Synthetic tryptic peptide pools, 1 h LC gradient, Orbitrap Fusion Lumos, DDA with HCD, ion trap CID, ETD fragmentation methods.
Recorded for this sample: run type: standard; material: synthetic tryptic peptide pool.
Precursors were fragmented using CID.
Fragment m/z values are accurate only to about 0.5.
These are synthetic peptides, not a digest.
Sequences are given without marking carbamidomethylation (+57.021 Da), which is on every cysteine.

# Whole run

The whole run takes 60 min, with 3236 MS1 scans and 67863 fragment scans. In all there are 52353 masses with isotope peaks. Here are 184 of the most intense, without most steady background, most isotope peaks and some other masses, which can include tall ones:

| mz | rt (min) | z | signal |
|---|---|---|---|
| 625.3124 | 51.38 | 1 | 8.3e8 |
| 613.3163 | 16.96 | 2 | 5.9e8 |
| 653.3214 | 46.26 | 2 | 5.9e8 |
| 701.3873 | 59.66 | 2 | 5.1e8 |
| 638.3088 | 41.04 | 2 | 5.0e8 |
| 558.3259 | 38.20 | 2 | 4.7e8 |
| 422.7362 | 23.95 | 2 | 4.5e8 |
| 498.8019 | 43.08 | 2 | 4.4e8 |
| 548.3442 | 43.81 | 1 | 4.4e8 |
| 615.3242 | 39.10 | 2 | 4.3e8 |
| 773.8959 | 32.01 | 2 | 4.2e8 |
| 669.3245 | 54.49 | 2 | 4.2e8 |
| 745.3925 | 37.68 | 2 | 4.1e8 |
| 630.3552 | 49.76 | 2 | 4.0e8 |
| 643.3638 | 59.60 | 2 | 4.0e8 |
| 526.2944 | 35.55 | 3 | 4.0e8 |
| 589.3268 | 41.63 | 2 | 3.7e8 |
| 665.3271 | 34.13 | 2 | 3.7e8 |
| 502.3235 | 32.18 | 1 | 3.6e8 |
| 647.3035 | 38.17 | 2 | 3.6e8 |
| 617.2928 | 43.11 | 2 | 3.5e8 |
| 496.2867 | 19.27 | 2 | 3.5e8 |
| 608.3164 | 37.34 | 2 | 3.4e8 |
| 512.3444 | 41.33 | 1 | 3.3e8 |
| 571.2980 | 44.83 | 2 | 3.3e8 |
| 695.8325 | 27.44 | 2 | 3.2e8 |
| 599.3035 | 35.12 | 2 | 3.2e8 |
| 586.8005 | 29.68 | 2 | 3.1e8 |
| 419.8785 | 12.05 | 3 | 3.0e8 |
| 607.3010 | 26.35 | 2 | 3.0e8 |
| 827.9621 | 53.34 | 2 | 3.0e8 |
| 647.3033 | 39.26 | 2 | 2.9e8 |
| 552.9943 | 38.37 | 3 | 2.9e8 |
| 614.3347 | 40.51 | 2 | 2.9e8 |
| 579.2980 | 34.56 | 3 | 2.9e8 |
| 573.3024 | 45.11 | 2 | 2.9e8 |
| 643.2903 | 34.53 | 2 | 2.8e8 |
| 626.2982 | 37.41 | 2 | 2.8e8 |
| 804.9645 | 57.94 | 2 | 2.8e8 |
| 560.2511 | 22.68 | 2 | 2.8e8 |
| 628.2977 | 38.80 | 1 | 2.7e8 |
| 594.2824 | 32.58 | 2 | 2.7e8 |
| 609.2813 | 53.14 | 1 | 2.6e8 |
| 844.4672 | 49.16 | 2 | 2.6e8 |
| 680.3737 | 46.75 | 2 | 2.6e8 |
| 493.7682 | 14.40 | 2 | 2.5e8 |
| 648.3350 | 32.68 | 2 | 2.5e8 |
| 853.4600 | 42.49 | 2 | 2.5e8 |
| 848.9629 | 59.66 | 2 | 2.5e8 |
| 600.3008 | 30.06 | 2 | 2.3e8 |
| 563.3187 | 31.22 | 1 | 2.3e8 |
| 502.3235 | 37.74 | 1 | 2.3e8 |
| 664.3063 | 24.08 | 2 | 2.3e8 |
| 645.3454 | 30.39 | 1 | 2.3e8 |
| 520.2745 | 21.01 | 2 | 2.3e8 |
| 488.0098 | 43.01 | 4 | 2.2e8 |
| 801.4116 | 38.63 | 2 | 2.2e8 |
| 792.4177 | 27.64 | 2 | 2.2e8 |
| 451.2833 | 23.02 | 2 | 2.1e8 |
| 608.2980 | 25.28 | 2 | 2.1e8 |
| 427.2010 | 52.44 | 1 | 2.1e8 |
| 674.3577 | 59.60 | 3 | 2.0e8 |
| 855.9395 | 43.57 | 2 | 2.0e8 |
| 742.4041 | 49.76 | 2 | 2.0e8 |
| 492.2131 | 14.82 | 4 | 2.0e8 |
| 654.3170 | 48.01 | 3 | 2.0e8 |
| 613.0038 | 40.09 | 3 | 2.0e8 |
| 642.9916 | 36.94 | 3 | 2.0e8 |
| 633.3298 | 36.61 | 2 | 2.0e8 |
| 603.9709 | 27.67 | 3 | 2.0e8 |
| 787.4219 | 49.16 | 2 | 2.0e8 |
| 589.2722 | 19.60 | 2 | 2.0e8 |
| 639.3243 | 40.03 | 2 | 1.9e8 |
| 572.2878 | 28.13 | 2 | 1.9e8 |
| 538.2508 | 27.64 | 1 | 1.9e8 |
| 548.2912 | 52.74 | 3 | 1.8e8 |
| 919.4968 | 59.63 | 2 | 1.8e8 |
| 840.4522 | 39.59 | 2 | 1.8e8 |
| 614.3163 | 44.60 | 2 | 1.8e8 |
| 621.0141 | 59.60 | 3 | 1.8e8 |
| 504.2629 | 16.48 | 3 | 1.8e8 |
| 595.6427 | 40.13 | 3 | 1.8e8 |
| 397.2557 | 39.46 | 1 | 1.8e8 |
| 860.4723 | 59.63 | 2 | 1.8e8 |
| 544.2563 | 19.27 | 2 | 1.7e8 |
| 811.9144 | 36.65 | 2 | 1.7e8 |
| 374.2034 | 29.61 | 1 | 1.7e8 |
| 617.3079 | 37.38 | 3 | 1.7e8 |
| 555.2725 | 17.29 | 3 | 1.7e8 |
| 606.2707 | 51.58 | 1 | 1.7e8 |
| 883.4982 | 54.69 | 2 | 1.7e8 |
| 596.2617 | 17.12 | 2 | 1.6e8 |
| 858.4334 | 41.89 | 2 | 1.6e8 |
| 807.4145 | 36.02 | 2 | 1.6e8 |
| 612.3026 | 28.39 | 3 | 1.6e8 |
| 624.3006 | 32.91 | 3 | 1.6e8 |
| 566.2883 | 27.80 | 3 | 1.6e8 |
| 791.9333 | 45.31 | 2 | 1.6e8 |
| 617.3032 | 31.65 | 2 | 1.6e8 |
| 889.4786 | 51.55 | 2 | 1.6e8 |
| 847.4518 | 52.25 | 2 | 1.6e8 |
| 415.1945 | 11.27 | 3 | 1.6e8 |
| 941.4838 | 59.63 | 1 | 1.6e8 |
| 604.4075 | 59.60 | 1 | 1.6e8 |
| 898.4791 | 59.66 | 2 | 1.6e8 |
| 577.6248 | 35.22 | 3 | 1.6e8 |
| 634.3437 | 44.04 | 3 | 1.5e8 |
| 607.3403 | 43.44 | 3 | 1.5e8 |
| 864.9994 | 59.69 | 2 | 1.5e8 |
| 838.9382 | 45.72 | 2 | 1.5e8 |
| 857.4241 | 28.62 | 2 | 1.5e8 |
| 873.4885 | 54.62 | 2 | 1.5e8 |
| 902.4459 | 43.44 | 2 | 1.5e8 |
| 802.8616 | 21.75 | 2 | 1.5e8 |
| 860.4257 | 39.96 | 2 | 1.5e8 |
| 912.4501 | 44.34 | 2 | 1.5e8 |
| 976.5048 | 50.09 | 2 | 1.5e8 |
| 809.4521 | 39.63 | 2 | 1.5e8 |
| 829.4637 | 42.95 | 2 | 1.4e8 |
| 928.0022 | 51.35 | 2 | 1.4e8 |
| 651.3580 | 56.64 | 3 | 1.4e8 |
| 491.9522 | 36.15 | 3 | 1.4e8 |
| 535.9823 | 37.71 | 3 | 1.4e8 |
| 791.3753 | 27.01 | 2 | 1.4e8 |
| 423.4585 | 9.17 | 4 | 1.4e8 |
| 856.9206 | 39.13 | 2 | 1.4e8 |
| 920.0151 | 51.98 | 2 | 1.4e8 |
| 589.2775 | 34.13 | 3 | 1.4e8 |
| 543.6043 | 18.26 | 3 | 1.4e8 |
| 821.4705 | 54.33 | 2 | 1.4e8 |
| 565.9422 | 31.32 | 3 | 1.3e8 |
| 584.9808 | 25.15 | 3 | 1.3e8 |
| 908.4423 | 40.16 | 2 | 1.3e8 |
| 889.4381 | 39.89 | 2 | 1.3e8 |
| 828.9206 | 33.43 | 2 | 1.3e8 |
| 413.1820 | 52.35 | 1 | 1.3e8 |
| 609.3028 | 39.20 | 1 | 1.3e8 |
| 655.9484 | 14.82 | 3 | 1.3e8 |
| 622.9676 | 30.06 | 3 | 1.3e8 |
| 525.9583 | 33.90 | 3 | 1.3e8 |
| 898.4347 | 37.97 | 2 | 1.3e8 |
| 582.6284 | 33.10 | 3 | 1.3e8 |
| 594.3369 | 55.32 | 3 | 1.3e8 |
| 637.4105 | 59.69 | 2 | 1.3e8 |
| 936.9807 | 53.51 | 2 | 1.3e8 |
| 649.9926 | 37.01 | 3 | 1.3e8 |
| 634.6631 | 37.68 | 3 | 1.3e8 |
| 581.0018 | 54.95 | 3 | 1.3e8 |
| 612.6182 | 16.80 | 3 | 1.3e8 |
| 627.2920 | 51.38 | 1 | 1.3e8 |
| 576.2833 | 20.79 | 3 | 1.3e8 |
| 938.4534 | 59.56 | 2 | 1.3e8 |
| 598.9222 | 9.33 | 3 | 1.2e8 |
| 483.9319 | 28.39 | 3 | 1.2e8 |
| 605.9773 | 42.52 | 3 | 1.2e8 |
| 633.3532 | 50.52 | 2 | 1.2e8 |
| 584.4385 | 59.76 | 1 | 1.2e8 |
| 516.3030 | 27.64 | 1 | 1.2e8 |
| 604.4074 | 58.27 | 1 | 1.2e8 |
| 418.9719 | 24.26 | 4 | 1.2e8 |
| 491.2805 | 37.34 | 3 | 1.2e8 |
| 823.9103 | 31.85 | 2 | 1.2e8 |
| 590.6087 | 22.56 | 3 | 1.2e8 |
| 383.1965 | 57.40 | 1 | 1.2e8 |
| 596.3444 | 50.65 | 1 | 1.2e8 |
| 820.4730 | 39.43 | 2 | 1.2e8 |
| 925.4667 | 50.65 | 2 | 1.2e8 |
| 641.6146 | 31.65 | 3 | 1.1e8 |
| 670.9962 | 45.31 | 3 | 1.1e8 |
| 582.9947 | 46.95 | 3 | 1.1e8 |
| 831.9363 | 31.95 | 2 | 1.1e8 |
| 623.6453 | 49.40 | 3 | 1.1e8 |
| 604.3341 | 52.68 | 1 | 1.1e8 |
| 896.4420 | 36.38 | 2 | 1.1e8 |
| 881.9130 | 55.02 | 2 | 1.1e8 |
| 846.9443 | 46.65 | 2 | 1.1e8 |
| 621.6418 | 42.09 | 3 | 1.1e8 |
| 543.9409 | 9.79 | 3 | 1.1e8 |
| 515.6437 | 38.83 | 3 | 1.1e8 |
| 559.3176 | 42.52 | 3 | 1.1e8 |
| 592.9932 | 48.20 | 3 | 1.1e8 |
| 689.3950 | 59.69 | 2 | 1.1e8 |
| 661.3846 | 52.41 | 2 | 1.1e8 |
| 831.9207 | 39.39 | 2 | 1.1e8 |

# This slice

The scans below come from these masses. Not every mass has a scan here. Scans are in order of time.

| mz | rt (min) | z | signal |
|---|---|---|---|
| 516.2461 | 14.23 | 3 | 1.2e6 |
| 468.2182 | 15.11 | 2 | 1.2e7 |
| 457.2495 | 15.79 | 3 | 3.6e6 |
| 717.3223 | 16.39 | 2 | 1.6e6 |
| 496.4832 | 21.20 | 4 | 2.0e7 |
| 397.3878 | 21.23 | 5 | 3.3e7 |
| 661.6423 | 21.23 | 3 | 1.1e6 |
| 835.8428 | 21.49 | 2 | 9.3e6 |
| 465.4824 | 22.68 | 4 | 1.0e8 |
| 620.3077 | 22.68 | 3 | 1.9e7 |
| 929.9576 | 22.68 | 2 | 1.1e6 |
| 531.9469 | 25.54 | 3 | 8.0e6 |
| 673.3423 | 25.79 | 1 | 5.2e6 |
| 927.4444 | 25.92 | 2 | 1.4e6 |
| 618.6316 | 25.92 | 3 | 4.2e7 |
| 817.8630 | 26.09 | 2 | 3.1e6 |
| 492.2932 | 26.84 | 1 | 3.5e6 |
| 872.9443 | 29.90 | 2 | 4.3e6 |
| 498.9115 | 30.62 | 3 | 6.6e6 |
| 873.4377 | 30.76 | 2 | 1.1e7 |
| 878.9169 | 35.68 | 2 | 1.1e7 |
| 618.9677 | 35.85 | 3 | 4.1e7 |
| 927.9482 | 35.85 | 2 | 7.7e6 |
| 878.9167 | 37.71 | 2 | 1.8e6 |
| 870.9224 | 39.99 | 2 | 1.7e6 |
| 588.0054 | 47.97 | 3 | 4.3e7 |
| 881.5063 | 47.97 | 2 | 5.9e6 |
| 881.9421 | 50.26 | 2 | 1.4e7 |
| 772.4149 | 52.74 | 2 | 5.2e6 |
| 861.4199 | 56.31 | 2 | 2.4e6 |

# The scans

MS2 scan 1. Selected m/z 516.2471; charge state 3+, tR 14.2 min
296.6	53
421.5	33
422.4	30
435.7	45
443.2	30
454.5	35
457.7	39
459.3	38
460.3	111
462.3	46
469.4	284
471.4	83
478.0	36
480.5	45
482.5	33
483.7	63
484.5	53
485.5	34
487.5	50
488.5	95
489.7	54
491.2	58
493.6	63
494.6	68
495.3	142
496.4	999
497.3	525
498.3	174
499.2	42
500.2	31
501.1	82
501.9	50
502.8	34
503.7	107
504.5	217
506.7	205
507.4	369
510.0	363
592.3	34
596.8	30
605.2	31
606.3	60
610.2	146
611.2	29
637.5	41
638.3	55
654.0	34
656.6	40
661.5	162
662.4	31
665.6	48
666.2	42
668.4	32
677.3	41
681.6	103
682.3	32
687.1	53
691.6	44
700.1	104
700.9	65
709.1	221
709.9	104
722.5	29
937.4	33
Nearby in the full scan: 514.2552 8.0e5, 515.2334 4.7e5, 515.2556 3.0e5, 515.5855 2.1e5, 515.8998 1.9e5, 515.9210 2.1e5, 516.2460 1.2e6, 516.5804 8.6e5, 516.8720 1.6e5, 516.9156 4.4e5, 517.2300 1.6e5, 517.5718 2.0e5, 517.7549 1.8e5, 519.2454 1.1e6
Annotation: none made
First choice: unidentified

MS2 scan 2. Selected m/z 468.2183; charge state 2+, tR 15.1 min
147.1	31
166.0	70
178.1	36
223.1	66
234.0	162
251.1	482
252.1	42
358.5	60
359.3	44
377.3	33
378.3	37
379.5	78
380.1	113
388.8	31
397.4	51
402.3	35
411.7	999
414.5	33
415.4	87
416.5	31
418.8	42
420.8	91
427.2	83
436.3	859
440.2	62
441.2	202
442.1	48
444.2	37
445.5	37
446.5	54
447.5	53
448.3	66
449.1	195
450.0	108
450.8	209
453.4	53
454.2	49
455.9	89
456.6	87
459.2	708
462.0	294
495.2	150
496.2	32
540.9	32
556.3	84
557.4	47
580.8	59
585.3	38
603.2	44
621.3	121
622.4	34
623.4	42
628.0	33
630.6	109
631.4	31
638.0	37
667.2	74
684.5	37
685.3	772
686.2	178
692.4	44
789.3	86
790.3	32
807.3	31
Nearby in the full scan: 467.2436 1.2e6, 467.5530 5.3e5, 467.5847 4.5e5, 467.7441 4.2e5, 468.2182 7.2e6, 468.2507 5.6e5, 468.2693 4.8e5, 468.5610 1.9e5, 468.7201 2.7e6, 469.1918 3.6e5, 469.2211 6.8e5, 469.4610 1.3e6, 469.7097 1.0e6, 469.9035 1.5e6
Annotation: 147.1: y1 | 441.2: y3 | 556.3: y4 | 685.3: y5 | 411.7: y6++ | 251.1: b2 | 380.1: b3 | 495.2: b4 | 789.3: b6 | 667.2: y5-H2O | 234.0: b2-NH3 | 223.1: a2 | 459.2: parent-H2O++ | 442.1: y3 isotope | 496.2: b4 isotope | 686.2: y5 isotope | 790.3: b6 isotope
First choice: IHEDFM[+15.9949]K
Reliability: firm, 99%
Could also be: none

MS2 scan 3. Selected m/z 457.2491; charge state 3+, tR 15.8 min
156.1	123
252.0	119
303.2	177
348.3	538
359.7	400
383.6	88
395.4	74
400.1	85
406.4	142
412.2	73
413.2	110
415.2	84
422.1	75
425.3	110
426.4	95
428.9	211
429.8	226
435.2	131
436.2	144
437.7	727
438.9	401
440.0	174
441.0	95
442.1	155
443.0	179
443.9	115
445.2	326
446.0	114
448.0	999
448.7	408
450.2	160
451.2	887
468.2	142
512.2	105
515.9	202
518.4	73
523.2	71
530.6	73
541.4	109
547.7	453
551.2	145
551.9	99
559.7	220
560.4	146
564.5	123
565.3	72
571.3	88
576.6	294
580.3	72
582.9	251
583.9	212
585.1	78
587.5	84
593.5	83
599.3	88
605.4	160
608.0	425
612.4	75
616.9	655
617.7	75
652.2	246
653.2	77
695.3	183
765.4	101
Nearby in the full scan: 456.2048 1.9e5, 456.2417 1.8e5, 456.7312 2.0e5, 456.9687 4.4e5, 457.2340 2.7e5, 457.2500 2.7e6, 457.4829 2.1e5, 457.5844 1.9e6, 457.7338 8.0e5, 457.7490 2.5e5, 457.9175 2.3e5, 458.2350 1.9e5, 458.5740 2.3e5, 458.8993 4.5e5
Annotation: 156.1: y1 | 468.2: y4 | 605.4: y5 | 359.7: y6++ | 616.9: y11++ | 252.0: b2 | 523.2: b5 | 652.2: b6 | 765.4: b7 | 383.6: b7++ | 515.9: b9++ | 608.0: b11++ | 653.2: b6 isotope
First choice: HNSALEIHKAIH
Reliability: firm, 99%
Could also be: none

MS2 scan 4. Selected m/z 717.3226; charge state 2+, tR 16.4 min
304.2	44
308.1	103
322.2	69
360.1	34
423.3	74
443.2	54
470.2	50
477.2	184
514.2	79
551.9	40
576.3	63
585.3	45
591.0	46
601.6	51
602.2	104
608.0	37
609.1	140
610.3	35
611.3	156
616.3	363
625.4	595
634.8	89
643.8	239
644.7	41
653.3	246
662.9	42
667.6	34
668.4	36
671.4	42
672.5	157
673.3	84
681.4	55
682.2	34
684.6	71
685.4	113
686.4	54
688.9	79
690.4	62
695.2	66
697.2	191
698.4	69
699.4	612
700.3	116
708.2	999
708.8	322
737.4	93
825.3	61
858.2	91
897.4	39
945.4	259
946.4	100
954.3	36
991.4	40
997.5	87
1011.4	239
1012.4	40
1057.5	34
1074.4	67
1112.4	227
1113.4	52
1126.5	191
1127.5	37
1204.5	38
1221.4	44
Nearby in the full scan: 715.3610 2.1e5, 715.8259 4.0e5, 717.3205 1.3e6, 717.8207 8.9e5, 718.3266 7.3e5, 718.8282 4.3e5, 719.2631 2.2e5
Annotation: 308.1: y2 | 697.2: y5 | 825.3: y6 | 1011.4: y8 | 1112.4: y9 | 625.4: y10++ | 322.2: b3 | 423.3: b4 | 609.1: b6 | 737.4: b7 | 997.5: b9 | 1126.5: b10 | 643.8: b11++ | 616.3: y10-H2O++ | 304.2: b3-H2O | 477.2: b5-NH3 | 708.2: parent-H2O++ | 610.3: b6 isotope | 1012.4: y8 isotope | 1113.4: y9 isotope | 1127.5: b10 isotope
First choice: ALHTADKPYECE
Reliability: fair, 65%
Could also be: ALHTGEKPYECE [speculative, 25%]
Another sequence also explains some of the peaks.

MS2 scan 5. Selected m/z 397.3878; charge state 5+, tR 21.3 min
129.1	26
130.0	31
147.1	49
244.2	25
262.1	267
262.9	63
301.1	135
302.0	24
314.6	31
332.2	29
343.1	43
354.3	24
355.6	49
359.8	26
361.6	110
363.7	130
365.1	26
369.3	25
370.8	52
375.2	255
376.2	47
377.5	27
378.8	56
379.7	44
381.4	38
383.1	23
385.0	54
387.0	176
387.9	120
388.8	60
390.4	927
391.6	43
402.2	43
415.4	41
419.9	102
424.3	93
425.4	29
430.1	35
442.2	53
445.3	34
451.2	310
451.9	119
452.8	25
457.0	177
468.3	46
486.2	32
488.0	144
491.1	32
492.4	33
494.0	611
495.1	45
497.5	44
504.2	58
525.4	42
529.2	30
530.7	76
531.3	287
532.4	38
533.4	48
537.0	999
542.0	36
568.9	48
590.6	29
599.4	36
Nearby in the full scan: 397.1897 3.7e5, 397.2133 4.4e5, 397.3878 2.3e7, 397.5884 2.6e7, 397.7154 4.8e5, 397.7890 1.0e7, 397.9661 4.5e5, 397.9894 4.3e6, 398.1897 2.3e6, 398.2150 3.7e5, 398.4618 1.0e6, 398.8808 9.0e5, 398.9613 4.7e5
Annotation: 147.1: y1 | 262.1: y2 | 375.2: y3 | 504.2: y4 | 390.4: y6++ | 361.6: y8+++ | 491.1: b4 | 451.2: b8++ | 301.1: b8+++ | 494.0: b12+++ | 537.0: b13+++ | 376.2: y3 isotope
First choice: HESHHTGDFRFQEIDK
Reliability: firm, 99%
Could also be: none

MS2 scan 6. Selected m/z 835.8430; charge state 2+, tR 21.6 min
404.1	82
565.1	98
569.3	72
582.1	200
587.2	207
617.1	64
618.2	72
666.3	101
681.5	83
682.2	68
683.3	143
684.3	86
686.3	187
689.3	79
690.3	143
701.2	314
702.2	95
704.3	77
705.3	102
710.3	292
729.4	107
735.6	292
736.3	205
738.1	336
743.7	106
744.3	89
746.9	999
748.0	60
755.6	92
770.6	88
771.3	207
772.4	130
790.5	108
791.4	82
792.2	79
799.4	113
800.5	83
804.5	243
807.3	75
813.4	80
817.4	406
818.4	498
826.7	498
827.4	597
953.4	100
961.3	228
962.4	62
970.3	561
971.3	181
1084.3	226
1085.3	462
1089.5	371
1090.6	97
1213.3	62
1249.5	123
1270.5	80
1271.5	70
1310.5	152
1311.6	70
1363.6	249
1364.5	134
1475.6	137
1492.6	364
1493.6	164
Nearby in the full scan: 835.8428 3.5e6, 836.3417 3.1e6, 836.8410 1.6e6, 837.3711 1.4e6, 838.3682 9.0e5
Annotation: 582.1: y4 | 710.3: y5 | 970.3: y7 | 1084.3: y8 | 1213.3: y9 | 1270.5: y10 | 686.3: y11++ | 743.7: y12++ | 587.2: b6 | 701.2: b7 | 961.3: b9 | 1089.5: b10 | 1249.5: b11 | 1363.6: b12 | 682.2: b12++ | 1492.6: b13 | 746.9: b13++ | 404.1: y3-H2O | 565.1: y4-NH3 | 569.3: b6-H2O | 683.3: b7-H2O | 1475.6: b13-NH3 | 826.7: parent-H2O++ | 702.2: b7 isotope | 962.4: b9 isotope | 971.3: y7 isotope | 1090.6: b10 isotope | 1271.5: y10 isotope | 1364.5: b12 isotope | 1493.6: b13 isotope
First choice: AIDTGENPYKCNEC
Reliability: firm, 99%
Could also be: none

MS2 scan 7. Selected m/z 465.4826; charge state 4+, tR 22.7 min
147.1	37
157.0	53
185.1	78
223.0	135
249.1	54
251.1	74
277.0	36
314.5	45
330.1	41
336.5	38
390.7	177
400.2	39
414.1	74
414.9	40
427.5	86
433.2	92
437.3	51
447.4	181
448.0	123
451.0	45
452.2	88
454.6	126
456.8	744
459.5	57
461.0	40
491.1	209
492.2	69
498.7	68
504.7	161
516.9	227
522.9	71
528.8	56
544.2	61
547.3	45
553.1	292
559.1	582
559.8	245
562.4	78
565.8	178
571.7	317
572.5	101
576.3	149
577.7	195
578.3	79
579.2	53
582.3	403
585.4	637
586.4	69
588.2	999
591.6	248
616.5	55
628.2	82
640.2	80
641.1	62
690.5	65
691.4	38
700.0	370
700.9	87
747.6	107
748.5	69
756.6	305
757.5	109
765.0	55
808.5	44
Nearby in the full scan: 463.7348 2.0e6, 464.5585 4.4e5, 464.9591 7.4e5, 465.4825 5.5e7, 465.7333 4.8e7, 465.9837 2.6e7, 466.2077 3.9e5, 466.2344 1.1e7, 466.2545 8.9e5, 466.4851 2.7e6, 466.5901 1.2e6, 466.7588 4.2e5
Annotation: 147.1: y1 | 491.1: y4 | 628.2: y5 | 516.9: y8++ | 585.4: y9++ | 390.7: y9+++ | 700.0: y11++ | 756.6: y12++ | 504.7: y12+++ | 559.1: y13+++ | 588.2: y14+++ | 185.1: b2 | 562.4: b5 | 559.8: b9++ | 616.5: b10++ | 571.7: b14+++ | 576.3: y9-H2O++ | 747.6: y12-H2O++ | 330.1: b3-H2O | 544.2: b5-H2O | 157.0: a2 | 492.2: y4 isotope
First choice: PSYLTQHYQLHSQEK
Reliability: firm, 99%
Could also be: none

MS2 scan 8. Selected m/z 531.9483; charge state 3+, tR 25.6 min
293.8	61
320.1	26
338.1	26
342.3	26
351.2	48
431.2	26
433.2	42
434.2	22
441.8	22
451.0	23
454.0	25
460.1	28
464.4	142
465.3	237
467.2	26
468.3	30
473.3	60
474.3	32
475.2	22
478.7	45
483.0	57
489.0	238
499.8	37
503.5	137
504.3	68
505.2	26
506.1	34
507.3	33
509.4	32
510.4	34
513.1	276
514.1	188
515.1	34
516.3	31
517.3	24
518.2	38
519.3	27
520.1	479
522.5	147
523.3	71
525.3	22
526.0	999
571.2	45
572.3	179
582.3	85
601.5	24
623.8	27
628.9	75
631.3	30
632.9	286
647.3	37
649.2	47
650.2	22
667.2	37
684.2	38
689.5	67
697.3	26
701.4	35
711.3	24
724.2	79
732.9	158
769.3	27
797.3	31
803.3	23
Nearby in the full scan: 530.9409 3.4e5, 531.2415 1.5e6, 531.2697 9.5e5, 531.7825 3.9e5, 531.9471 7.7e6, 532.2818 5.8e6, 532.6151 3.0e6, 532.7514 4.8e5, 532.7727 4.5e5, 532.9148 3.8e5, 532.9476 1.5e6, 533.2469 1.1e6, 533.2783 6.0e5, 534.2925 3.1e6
Annotation: 473.3: y4 | 464.4: y8++ | 572.3: y10++ | 465.3: y12+++ | 732.9: y13++ | 489.0: y13+++ | 338.1: b3 | 667.2: b6 | 520.1: y9-H2O++ or b5-H2O | 526.0: parent-H2O+++
First choice: EAHISEPEDLGKIR
Reliability: firm, 99%
Could also be: none

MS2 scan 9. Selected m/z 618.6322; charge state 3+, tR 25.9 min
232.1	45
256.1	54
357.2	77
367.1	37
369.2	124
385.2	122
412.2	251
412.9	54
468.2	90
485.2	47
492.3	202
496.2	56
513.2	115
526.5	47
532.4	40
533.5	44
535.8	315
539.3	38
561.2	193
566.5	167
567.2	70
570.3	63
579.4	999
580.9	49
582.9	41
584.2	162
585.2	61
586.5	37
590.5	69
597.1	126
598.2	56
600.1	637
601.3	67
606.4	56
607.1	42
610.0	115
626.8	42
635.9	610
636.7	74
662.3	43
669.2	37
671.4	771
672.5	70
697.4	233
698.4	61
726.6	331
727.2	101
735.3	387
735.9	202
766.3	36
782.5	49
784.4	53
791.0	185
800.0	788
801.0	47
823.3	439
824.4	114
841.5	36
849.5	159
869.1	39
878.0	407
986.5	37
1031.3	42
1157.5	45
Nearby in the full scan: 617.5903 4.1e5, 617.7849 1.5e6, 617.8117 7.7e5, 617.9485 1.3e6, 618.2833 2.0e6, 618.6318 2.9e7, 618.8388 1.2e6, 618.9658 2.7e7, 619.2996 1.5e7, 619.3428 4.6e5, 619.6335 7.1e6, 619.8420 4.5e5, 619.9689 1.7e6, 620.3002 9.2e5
Annotation: 232.1: y2 | 369.2: y3 | 468.2: y4 | 597.1: y5 | 823.3: y7 | 412.2: y7++ | 492.3: y8++ | 535.8: y9++ | 1157.5: y10 | 579.4: y10++ | 635.9: y11++ | 671.4: y12++ | 735.3: y13++ | 800.0: y14++ | 849.5: y15++ | 878.0: y16++ | 256.1: b3 | 385.2: b4 | 513.2: b5 | 584.2: b6 | 697.4: b7 | 784.4: b8 | 1031.3: b10 | 626.8: y11-H2O++ | 662.3: y12-H2O++ | 791.0: y14-H2O++ | 496.2: b5-NH3 | 567.2: b6-NH3 | 726.6: y13-H2O++ or y6 | 585.2: b6 isotope | 598.2: y5 isotope | 698.4: b7 isotope | 824.4: y7 isotope
First choice: VGVEQAISSCPEEVHGR
Reliability: firm, 99%
Could also be: none

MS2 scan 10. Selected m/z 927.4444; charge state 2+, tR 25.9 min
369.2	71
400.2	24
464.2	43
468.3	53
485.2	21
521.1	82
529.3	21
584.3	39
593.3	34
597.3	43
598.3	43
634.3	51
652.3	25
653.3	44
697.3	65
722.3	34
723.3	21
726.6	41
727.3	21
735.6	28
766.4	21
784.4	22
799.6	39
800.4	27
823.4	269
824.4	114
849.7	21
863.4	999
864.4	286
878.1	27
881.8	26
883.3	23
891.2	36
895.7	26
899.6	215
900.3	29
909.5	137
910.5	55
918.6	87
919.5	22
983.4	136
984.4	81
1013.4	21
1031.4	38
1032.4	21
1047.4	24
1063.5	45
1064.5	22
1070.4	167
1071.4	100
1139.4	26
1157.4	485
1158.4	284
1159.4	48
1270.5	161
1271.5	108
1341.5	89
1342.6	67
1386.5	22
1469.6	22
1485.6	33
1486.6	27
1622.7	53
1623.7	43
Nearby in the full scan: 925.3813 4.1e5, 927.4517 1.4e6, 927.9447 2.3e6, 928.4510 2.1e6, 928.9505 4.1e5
Same neutral mass as scan 9, in a different charge state and at about the same time. The peaks in common include scan 9's b8, b10, y3, y4, y5, y7, y10 and y16++.
Annotation: 369.2: y3 | 468.3: y4 | 597.3: y5 | 823.4: y7 | 983.4: y8 | 1070.4: y9 | 1157.4: y10 | 1270.5: y11 | 1341.5: y12 | 1469.6: y13 | 878.1: y16++ | 584.3: b6 | 697.3: b7 | 784.4: b8 | 1031.4: b10 | 1386.5: b13 | 1485.6: b14 | 1622.7: b15 | 1139.4: y10-H2O | 766.4: b8-H2O | 1013.4: b10-H2O | 485.2: a5 | 918.6: parent-H2O++ | 824.4: y7 isotope | 984.4: y8 isotope | 1032.4: b10 isotope | 1071.4: y9 isotope | 1158.4: y10 isotope | 1271.5: y11 isotope | 1342.6: y12 isotope | 1486.6: b14 isotope | 1623.7: b15 isotope
First choice: VGVEQAISSCPEEVHGR
Reliability: firm, 99%
Could also be: none

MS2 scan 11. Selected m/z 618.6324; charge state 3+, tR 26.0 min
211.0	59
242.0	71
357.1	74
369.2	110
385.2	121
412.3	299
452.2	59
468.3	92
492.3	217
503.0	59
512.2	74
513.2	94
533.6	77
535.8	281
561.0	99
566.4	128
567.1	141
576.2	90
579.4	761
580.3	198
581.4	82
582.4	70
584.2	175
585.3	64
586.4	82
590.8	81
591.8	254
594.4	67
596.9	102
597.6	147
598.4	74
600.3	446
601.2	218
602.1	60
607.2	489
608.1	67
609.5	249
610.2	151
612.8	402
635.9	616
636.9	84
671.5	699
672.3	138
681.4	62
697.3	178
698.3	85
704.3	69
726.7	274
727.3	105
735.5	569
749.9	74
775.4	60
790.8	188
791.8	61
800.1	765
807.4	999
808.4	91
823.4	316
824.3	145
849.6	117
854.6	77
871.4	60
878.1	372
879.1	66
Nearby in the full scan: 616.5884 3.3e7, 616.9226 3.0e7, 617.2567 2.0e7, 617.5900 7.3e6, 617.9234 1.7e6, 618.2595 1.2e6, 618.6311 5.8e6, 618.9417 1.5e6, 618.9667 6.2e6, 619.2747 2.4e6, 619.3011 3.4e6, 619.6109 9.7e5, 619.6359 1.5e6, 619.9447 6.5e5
Same precursor as scan 9 and at about the same time. The peaks in common include that scan's y9++, y10++, y11++, y12++, y13++, y14++, y15++ and y16++.
Annotation: 369.2: y3 | 468.3: y4 | 823.4: y7 | 412.3: y7++ | 492.3: y8++ | 535.8: y9++ | 579.4: y10++ | 635.9: y11++ | 671.5: y12++ | 735.5: y13++ | 800.1: y14++ | 849.6: y15++ | 878.1: y16++ | 385.2: b4 | 513.2: b5 | 584.2: b6 | 697.3: b7 | 871.4: b9 | 790.8: y14-H2O++ | 612.8: parent-H2O+++ | 585.3: b6 isotope | 698.3: b7 isotope | 824.3: y7 isotope
First choice: VGVEQAISSCPEEVHGR
Reliability: firm, 99%
Could also be: none

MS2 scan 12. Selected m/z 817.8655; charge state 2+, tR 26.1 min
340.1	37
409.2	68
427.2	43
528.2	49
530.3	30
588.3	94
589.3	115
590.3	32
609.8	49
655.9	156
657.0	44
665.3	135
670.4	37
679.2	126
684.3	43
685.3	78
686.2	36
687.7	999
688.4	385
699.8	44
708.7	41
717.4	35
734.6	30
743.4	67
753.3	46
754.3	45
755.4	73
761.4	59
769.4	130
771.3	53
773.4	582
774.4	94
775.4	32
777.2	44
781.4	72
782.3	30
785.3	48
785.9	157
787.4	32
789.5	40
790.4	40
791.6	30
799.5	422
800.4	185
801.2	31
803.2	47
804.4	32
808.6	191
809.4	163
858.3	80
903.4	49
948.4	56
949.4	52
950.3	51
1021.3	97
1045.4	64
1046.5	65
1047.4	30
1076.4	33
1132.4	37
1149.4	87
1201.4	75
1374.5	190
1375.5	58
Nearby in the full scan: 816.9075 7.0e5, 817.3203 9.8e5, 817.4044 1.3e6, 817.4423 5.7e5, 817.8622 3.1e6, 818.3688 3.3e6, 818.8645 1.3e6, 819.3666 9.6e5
Annotation: 409.2: y3 | 684.3: y5 | 771.3: y6 | 858.3: y7 | 1021.3: y8 | 1149.4: y9 | 1374.5: y11 | 687.7: y11++ | 777.2: b6 | 753.3: y6-H2O | 1132.4: y9-NH3 | 340.1: b3-H2O | 679.2: y11-H2O++ or y11-NH3++ | 808.6: parent-H2O++ | 1375.5: y11 isotope
First choice: YPPQQYSSFQM[+15.9949]DK
Reliability: firm, 98%
Could also be: none

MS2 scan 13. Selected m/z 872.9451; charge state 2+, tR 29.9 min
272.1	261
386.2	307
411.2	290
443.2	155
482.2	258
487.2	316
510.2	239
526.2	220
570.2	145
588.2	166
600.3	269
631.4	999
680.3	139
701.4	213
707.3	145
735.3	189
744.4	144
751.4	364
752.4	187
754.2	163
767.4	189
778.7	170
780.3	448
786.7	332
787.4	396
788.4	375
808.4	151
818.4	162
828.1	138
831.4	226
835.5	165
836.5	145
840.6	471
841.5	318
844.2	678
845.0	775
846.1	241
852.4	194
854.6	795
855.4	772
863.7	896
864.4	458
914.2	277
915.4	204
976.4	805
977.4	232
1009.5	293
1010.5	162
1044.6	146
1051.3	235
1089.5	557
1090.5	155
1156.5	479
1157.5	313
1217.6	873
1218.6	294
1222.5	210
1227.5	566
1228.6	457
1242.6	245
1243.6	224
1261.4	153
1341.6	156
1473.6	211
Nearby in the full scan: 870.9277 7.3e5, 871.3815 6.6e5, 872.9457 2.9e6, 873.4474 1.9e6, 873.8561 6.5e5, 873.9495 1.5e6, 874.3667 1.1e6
Annotation: 272.1: y2 | 386.2: y3 | 487.2: y4 | 600.3: y5 | 701.4: y6 | 788.4: y7 | 976.4: y9 | 1089.5: y10 | 1217.6: y11 | 744.4: y14++ | 808.4: y15++ | 1044.6: b10 | 1473.6: b14 | 411.2: b4-H2O | 510.2: b5-H2O | 751.4: b7-H2O | 852.4: b8-H2O | 1341.6: b13-H2O | 863.7: parent-H2O++ | 977.4: y9 isotope | 1090.5: y10 isotope | 1218.6: y11 isotope
First choice: EQNGVQLTSSTLTNPR
Reliability: firm, 99%
Could also be: none

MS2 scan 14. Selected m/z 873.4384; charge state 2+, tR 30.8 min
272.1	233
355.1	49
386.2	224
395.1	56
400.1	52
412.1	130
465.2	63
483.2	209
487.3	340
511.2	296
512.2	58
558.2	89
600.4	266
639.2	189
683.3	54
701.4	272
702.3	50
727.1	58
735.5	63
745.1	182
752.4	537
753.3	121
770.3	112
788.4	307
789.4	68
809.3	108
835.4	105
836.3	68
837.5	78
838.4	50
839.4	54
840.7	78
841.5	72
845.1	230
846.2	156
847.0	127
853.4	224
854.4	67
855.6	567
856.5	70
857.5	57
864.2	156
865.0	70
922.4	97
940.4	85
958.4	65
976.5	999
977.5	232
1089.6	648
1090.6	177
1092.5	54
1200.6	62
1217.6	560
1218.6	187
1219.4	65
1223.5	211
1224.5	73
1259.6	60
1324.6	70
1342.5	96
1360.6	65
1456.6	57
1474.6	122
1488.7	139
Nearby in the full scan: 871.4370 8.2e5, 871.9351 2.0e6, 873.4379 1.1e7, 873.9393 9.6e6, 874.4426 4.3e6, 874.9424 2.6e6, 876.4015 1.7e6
Against scan 13, this peptide measures about 0.99 Da heavier. Shared peaks include scan 13's y3, y4, y5, y6, y7, y9, y10 and y11.
Annotation: 272.1: y2 | 386.2: y3 | 487.3: y4 | 600.4: y5 | 701.4: y6 | 788.4: y7 | 976.5: y9 | 1089.6: y10 | 1217.6: y11 | 1488.7: y14 | 745.1: y14++ | 770.3: b7 | 1259.6: b12 | 1360.6: b13 | 1474.6: b14 | 683.3: y6-H2O | 1200.6: y11-NH3 | 355.1: b3-H2O | 412.1: b4-H2O | 511.2: b5-H2O | 639.2: b6-H2O | 752.4: b7-H2O | 853.4: b8-H2O | 940.4: b9-H2O | 1342.5: b13-H2O | 1456.6: b14-H2O | 864.2: parent-H2O++ | 702.3: y6 isotope | 789.4: y7 isotope | 977.5: y9 isotope | 1090.6: y10 isotope | 1218.6: y11 isotope
First choice: EQN[+0.9840]GVQLTSSTLTNPR
Reliability: good, 95%
Could also be: none

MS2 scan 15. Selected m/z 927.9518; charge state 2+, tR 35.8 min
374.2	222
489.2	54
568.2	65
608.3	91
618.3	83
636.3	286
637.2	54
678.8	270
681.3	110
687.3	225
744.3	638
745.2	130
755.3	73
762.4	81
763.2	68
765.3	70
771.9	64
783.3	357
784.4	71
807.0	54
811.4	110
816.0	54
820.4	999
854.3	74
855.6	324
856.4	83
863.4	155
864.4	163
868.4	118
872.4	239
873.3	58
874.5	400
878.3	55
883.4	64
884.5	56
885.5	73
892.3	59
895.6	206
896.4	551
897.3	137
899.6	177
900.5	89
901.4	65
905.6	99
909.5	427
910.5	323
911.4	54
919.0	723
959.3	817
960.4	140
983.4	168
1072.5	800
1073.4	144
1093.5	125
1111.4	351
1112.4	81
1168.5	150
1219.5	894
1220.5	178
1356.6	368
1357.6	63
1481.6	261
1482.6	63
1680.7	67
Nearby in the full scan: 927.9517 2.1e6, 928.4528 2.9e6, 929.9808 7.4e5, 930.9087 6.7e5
Annotation: 374.2: y3 | 489.2: y4 | 687.3: y6 | 744.3: y7 | 872.4: y8 | 959.3: y9 | 1072.5: y10 | 1219.5: y11 | 1356.6: y12 | 678.8: y12++ | 771.9: y13++ | 820.4: y14++ | 855.6: y15++ | 636.3: b6 | 783.3: b7 | 896.4: b8 | 983.4: b9 | 1111.4: b10 | 1168.5: b11 | 1481.6: b14 | 1680.7: b16 | 854.3: y8-H2O | 811.4: y14-H2O++ | 618.3: b6-H2O | 765.3: b7-H2O | 878.3: b8-H2O | 1093.5: b10-H2O | 608.3: a6 | 755.3: a7 | 868.4: a8 | 919.0: parent-H2O++ | 637.2: b6 isotope | 745.2: y7 isotope | 784.4: b7 isotope | 873.3: y8 isotope | 897.3: b8 isotope | 960.4: y9 isotope | 1073.4: y10 isotope | 1112.4: b10 isotope | 1220.5: y11 isotope | 1357.6: y12 isotope | 1482.6: b14 isotope
First choice: SGAPWHFLSQGPTDAQR
Reliability: firm, 99%
Could also be: none

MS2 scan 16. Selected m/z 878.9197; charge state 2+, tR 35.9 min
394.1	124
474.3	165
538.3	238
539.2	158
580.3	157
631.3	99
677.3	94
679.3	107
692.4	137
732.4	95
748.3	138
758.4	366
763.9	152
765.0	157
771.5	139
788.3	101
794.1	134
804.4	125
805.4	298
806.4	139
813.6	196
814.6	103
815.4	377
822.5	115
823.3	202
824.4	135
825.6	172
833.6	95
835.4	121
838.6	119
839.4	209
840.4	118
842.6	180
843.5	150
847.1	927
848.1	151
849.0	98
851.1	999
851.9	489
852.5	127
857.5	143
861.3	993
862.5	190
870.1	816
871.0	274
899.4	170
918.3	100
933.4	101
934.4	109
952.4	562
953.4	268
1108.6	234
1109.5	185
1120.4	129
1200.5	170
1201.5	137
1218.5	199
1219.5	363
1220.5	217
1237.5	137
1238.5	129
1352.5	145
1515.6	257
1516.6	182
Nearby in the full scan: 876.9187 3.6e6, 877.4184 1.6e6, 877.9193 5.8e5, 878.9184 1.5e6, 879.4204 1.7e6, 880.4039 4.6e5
Annotation: 692.4: y6 | 839.4: y7 | 952.4: y8 | 1108.6: y10 | 1237.5: y11 | 1352.5: y12 | 805.4: b7 | 918.3: b8 | 631.3: b5-H2O | 788.3: b7-NH3 | 870.1: parent-H2O++ | 806.4: b7 isotope | 840.4: y7 isotope | 953.4: y8 isotope | 1109.5: y10 isotope | 1238.5: y11 isotope
First choice: QYLDEGVLM[+15.9949]DDTTLK
Reliability: firm, 98%
Could also be: none

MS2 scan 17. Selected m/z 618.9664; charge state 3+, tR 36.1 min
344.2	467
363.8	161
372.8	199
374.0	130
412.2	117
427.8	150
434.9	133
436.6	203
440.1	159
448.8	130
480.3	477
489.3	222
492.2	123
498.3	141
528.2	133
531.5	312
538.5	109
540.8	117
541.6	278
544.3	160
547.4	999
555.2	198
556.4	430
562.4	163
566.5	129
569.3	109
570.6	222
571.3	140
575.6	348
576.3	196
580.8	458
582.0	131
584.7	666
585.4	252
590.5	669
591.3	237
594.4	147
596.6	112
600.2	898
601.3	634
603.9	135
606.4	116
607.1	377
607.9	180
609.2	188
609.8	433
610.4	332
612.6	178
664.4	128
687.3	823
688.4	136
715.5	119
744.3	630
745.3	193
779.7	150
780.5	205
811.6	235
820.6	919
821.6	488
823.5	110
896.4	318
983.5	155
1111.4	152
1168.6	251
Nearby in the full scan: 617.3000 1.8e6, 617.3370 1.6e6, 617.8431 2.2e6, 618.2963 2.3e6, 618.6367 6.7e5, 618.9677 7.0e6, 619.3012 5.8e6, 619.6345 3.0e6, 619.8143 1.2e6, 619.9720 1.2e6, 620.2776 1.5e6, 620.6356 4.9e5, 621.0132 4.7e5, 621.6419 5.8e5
Same neutral mass as scan 15, at another charge and at about the same time. The peaks in common include scan 15's b9, b10, b11, y3, y4, y6, y7 and y14++.
Annotation: 374.0: y3 | 489.3: y4 | 590.5: y5 | 687.3: y6 | 344.2: y6++ | 744.3: y7 | 372.8: y7++ | 436.6: y8++ | 480.3: y9++ | 610.4: y11++ | 820.6: y14++ | 896.4: b8 | 448.8: b8++ | 983.5: b9 | 492.2: b9++ | 1111.4: b10 | 556.4: b10++ | 1168.6: b11 | 584.7: b11++ | 547.4: y14+++ or b10-H2O++ | 688.4: y6 isotope | 745.3: y7 isotope
First choice: SGAPWHFLSQGPTDAQR
Reliability: firm, 99%
Could also be: none

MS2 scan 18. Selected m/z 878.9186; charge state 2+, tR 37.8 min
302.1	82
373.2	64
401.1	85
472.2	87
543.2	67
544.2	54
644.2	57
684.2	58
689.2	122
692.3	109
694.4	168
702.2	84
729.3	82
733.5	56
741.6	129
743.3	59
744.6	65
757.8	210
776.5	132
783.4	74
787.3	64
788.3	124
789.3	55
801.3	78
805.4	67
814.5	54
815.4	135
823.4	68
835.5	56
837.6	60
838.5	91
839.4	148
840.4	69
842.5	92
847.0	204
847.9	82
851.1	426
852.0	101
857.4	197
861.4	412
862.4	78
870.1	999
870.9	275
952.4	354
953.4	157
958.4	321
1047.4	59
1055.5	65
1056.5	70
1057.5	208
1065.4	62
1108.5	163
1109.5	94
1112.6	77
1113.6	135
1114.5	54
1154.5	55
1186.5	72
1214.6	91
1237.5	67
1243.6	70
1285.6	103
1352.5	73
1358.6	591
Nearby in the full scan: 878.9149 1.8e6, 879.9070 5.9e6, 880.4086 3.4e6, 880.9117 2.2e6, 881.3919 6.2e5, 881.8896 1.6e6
Same precursor as scan 16, but 2 min later. Recurring here: that scan's b7, y6, y7, y8, y10, y11 and y12.
Annotation: 692.3: y6 | 839.4: y7 | 952.4: y8 | 1108.5: y10 | 1237.5: y11 | 1352.5: y12 | 733.5: y13++ | 815.4: y14++ | 805.4: b7 | 1065.4: b9 | 689.2: b6-NH3 | 787.3: b7-H2O | 788.3: b7-NH3 | 1047.4: b9-H2O | 870.1: parent-H2O++ | 789.3: b7-NH3 isotope | 840.4: y7 isotope | 953.4: y8 isotope | 1109.5: y10 isotope
First choice: QYLDEGVLM[+15.9949]DDTTLK
Reliability: firm, 99%
Could also be: none

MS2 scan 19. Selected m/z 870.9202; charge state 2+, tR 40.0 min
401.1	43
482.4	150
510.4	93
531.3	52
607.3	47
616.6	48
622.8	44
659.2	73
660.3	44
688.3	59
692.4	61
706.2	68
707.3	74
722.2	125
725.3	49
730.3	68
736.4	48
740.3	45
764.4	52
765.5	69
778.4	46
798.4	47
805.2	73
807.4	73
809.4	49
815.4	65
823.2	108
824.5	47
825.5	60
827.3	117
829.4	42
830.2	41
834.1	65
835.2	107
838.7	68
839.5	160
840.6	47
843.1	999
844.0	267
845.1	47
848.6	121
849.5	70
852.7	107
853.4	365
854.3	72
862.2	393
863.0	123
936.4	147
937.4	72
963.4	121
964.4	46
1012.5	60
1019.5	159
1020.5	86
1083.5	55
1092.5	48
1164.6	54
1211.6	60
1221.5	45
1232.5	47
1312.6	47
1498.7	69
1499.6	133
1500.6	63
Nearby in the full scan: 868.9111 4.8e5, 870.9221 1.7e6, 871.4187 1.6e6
Relative to scan 18, this peptide measures about 16.00 Da lighter. Shared peaks include that scan's y6. Shifted by that mass, divided by the ion's charge: that scan's y7 to 823.2, y8 to 936.4, y10 to 1092.5, y11 to 1221.5, y13++ to 725.3.
Annotation: 692.4: y6 | 823.2: y7 | 936.4: y8 | 1092.5: y10 | 1221.5: y11 | 725.3: y13++ | 706.2: b6 | 688.3: b6-H2O | 862.2: parent-H2O++ | 937.4: y8 isotope
First choice: QYLDEGVLMDDTTLK
Reliability: good, 90%
Could also be: none

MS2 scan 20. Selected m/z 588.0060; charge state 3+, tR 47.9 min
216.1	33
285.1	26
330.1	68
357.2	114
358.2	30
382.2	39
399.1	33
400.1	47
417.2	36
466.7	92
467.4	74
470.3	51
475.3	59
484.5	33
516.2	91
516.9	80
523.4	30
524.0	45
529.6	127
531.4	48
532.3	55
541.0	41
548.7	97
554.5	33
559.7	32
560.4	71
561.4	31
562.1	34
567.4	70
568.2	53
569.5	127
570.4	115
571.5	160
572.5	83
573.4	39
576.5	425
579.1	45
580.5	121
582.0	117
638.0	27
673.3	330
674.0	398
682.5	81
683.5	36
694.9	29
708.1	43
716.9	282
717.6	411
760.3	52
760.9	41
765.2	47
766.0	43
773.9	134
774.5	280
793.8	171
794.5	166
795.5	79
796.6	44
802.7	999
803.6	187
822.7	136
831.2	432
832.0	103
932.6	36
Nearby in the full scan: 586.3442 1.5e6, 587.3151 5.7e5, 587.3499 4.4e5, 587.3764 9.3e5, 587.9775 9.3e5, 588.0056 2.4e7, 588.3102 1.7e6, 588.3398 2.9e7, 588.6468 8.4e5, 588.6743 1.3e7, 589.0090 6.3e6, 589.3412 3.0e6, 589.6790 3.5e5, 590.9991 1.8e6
Annotation: 357.2: y3 | 470.3: y4 | 682.5: y6 | 932.6: y8 | 466.7: y8++ | 580.5: y10++ | 673.3: y11++ | 716.9: y12++ | 773.9: y13++ | 802.7: y14++ | 831.2: y15++ | 216.1: b3 | 330.1: b4 | 417.2: b5 | 484.5: b9++ | 541.0: b10++ | 399.1: b5-H2O | 400.1: b5-NH3 | 358.2: y3 isotope | 683.5: y6 isotope
First choice: TGGNSWQVHLVLLPIK
Reliability: firm, 98%
Could also be: none

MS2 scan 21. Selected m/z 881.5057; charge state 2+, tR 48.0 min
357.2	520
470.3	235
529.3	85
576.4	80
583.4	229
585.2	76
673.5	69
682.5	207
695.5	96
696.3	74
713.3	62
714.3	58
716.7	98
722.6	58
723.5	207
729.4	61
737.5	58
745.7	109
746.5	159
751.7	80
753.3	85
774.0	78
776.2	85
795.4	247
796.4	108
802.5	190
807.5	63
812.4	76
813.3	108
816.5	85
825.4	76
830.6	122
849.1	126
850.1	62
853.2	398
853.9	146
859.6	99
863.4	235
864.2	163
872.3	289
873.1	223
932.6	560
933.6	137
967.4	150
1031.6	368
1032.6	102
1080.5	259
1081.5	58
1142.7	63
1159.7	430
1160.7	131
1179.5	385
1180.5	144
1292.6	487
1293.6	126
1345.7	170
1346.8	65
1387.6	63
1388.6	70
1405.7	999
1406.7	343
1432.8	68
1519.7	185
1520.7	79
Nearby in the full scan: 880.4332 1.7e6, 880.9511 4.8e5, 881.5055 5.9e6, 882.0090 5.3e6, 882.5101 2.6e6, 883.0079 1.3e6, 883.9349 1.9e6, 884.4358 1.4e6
The same neutral mass as scan 20, in a different charge state and at about the same time. Recurring here: that scan's y3, y4, y6, y8, y11++, y13++ and y14++.
Annotation: 357.2: y3 | 470.3: y4 | 583.4: y5 | 682.5: y6 | 795.4: y7 | 932.6: y8 | 1031.6: y9 | 1159.7: y10 | 1345.7: y11 | 673.5: y11++ | 1432.8: y12 | 774.0: y13++ | 802.5: y14++ | 967.4: b9 | 1080.5: b10 | 1179.5: b11 | 1292.6: b12 | 1405.7: b13 | 1142.7: y10-NH3 | 585.2: b6-H2O | 713.3: b7-H2O | 812.4: b8-H2O | 813.3: b8-NH3 | 1387.6: b13-H2O | 1388.6: b13-NH3 | 872.3: parent-H2O++ | 796.4: y7 isotope | 933.6: y8 isotope | 1032.6: y9 isotope | 1081.5: b10 isotope | 1160.7: y10 isotope | 1180.5: b11 isotope | 1293.6: b12 isotope | 1346.8: y11 isotope | 1406.7: b13 isotope
First choice: TGGNSWQVHLVLLPIK
Reliability: firm, 99%
Could also be: none

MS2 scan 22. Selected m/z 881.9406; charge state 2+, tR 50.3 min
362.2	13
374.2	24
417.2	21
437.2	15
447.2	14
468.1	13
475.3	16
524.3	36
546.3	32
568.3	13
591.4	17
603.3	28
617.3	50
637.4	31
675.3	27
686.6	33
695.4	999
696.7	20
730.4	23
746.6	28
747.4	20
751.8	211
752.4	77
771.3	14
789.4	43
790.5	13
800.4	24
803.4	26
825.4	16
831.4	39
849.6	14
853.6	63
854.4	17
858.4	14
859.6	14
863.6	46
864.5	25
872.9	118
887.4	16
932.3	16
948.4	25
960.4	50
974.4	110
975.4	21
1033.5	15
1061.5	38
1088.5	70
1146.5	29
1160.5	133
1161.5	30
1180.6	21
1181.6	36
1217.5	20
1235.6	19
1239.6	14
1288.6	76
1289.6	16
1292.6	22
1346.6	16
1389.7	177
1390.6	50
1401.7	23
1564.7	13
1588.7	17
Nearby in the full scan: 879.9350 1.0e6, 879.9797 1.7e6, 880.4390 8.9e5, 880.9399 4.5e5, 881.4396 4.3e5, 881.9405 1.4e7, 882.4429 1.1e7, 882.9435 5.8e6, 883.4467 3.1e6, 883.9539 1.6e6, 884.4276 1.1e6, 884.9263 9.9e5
Annotation: 437.2: y3 | 524.3: y4 | 637.4: y5 | 800.4: y6 | 974.4: y8 | 1160.5: y9 | 1288.6: y10 | 1401.7: y11 | 362.2: b3 | 603.3: b5 | 789.4: b6 | 1239.6: b10 | 1588.7: b13 | 771.3: b6-H2O | 858.4: b7-H2O | 872.9: parent-H2O++ | 790.5: b6 isotope | 975.4: y8 isotope | 1161.5: y9 isotope | 1289.6: y10 isotope
First choice: PTYLQWSSYLSYVR
Reliability: firm, 99%
Could also be: none

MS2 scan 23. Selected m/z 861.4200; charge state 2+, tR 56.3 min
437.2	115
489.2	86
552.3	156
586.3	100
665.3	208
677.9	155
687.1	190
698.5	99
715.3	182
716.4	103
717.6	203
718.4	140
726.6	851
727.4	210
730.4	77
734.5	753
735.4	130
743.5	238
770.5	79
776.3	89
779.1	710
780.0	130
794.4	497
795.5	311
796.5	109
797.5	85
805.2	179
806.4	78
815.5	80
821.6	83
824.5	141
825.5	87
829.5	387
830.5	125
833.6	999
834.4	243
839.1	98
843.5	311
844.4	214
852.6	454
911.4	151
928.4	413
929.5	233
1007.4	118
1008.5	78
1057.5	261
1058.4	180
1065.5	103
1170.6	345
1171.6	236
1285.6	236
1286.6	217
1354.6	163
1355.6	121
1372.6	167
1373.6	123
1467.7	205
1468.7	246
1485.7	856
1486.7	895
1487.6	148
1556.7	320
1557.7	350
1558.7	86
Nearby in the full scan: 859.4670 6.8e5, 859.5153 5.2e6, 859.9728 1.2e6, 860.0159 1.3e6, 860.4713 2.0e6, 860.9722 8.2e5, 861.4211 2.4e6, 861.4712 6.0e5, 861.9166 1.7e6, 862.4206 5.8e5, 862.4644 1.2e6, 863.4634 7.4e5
Annotation: 437.2: y4 | 552.3: y5 | 665.3: y6 | 794.4: y7 | 1007.4: y9 | 586.3: b5 | 715.3: b6 | 829.5: b7 | 928.4: b8 | 1057.5: b9 | 1170.6: b10 | 1285.6: b11 | 1372.6: b12 | 1485.7: b13 | 1556.7: b14 | 776.3: y7-H2O | 911.4: b8-NH3 | 1354.6: b12-H2O | 1467.7: b13-H2O | 1468.7: b13-NH3 | 852.6: parent-H2O++ | 716.4: b6 isotope | 795.5: y7 isotope | 830.5: b7 isotope | 929.5: b8 isotope | 1008.5: y9 isotope | 1058.4: b9 isotope | 1171.6: b10 isotope | 1286.6: b11 isotope | 1373.6: b12 isotope | 1486.7: b13 isotope | 1557.7: b14 isotope
First choice: IPDLFENVELDSIAM[+15.9949]
Reliability: firm, 99%
Could also be: none

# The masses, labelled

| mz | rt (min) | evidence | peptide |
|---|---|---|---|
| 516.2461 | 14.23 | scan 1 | no label |
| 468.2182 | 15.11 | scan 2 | IHEDFM[+15.9949]K |
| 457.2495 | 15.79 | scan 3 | HNSALEIHKAIH |
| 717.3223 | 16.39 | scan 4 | ALHTADKPYECE (uncertain) |
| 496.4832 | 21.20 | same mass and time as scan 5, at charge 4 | HESHHTGDFRFQEIDK |
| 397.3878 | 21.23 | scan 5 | HESHHTGDFRFQEIDK |
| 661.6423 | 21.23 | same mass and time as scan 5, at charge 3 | HESHHTGDFRFQEIDK |
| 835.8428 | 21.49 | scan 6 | AIDTGENPYKCNEC |
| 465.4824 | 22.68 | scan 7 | PSYLTQHYQLHSQEK |
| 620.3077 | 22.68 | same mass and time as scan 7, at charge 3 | PSYLTQHYQLHSQEK |
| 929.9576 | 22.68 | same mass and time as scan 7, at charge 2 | PSYLTQHYQLHSQEK |
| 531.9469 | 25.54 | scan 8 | EAHISEPEDLGKIR |
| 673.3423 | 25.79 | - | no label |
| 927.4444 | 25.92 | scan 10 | VGVEQAISSCPEEVHGR |
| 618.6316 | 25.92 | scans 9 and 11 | VGVEQAISSCPEEVHGR |
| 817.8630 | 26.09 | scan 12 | YPPQQYSSFQM[+15.9949]DK |
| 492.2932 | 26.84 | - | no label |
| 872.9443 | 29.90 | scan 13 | EQNGVQLTSSTLTNPR |
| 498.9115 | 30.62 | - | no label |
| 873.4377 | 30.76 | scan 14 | EQN[+0.9840]GVQLTSSTLTNPR |
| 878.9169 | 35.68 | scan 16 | QYLDEGVLM[+15.9949]DDTTLK |
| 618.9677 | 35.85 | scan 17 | SGAPWHFLSQGPTDAQR |
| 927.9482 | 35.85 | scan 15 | SGAPWHFLSQGPTDAQR |
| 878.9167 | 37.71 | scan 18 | QYLDEGVLM[+15.9949]DDTTLK |
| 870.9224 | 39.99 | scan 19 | QYLDEGVLMDDTTLK |
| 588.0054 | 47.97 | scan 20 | TGGNSWQVHLVLLPIK |
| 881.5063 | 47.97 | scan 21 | TGGNSWQVHLVLLPIK |
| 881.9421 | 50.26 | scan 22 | PTYLQWSSYLSYVR |
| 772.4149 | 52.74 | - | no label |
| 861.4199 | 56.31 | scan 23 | IPDLFENVELDSIAM[+15.9949] |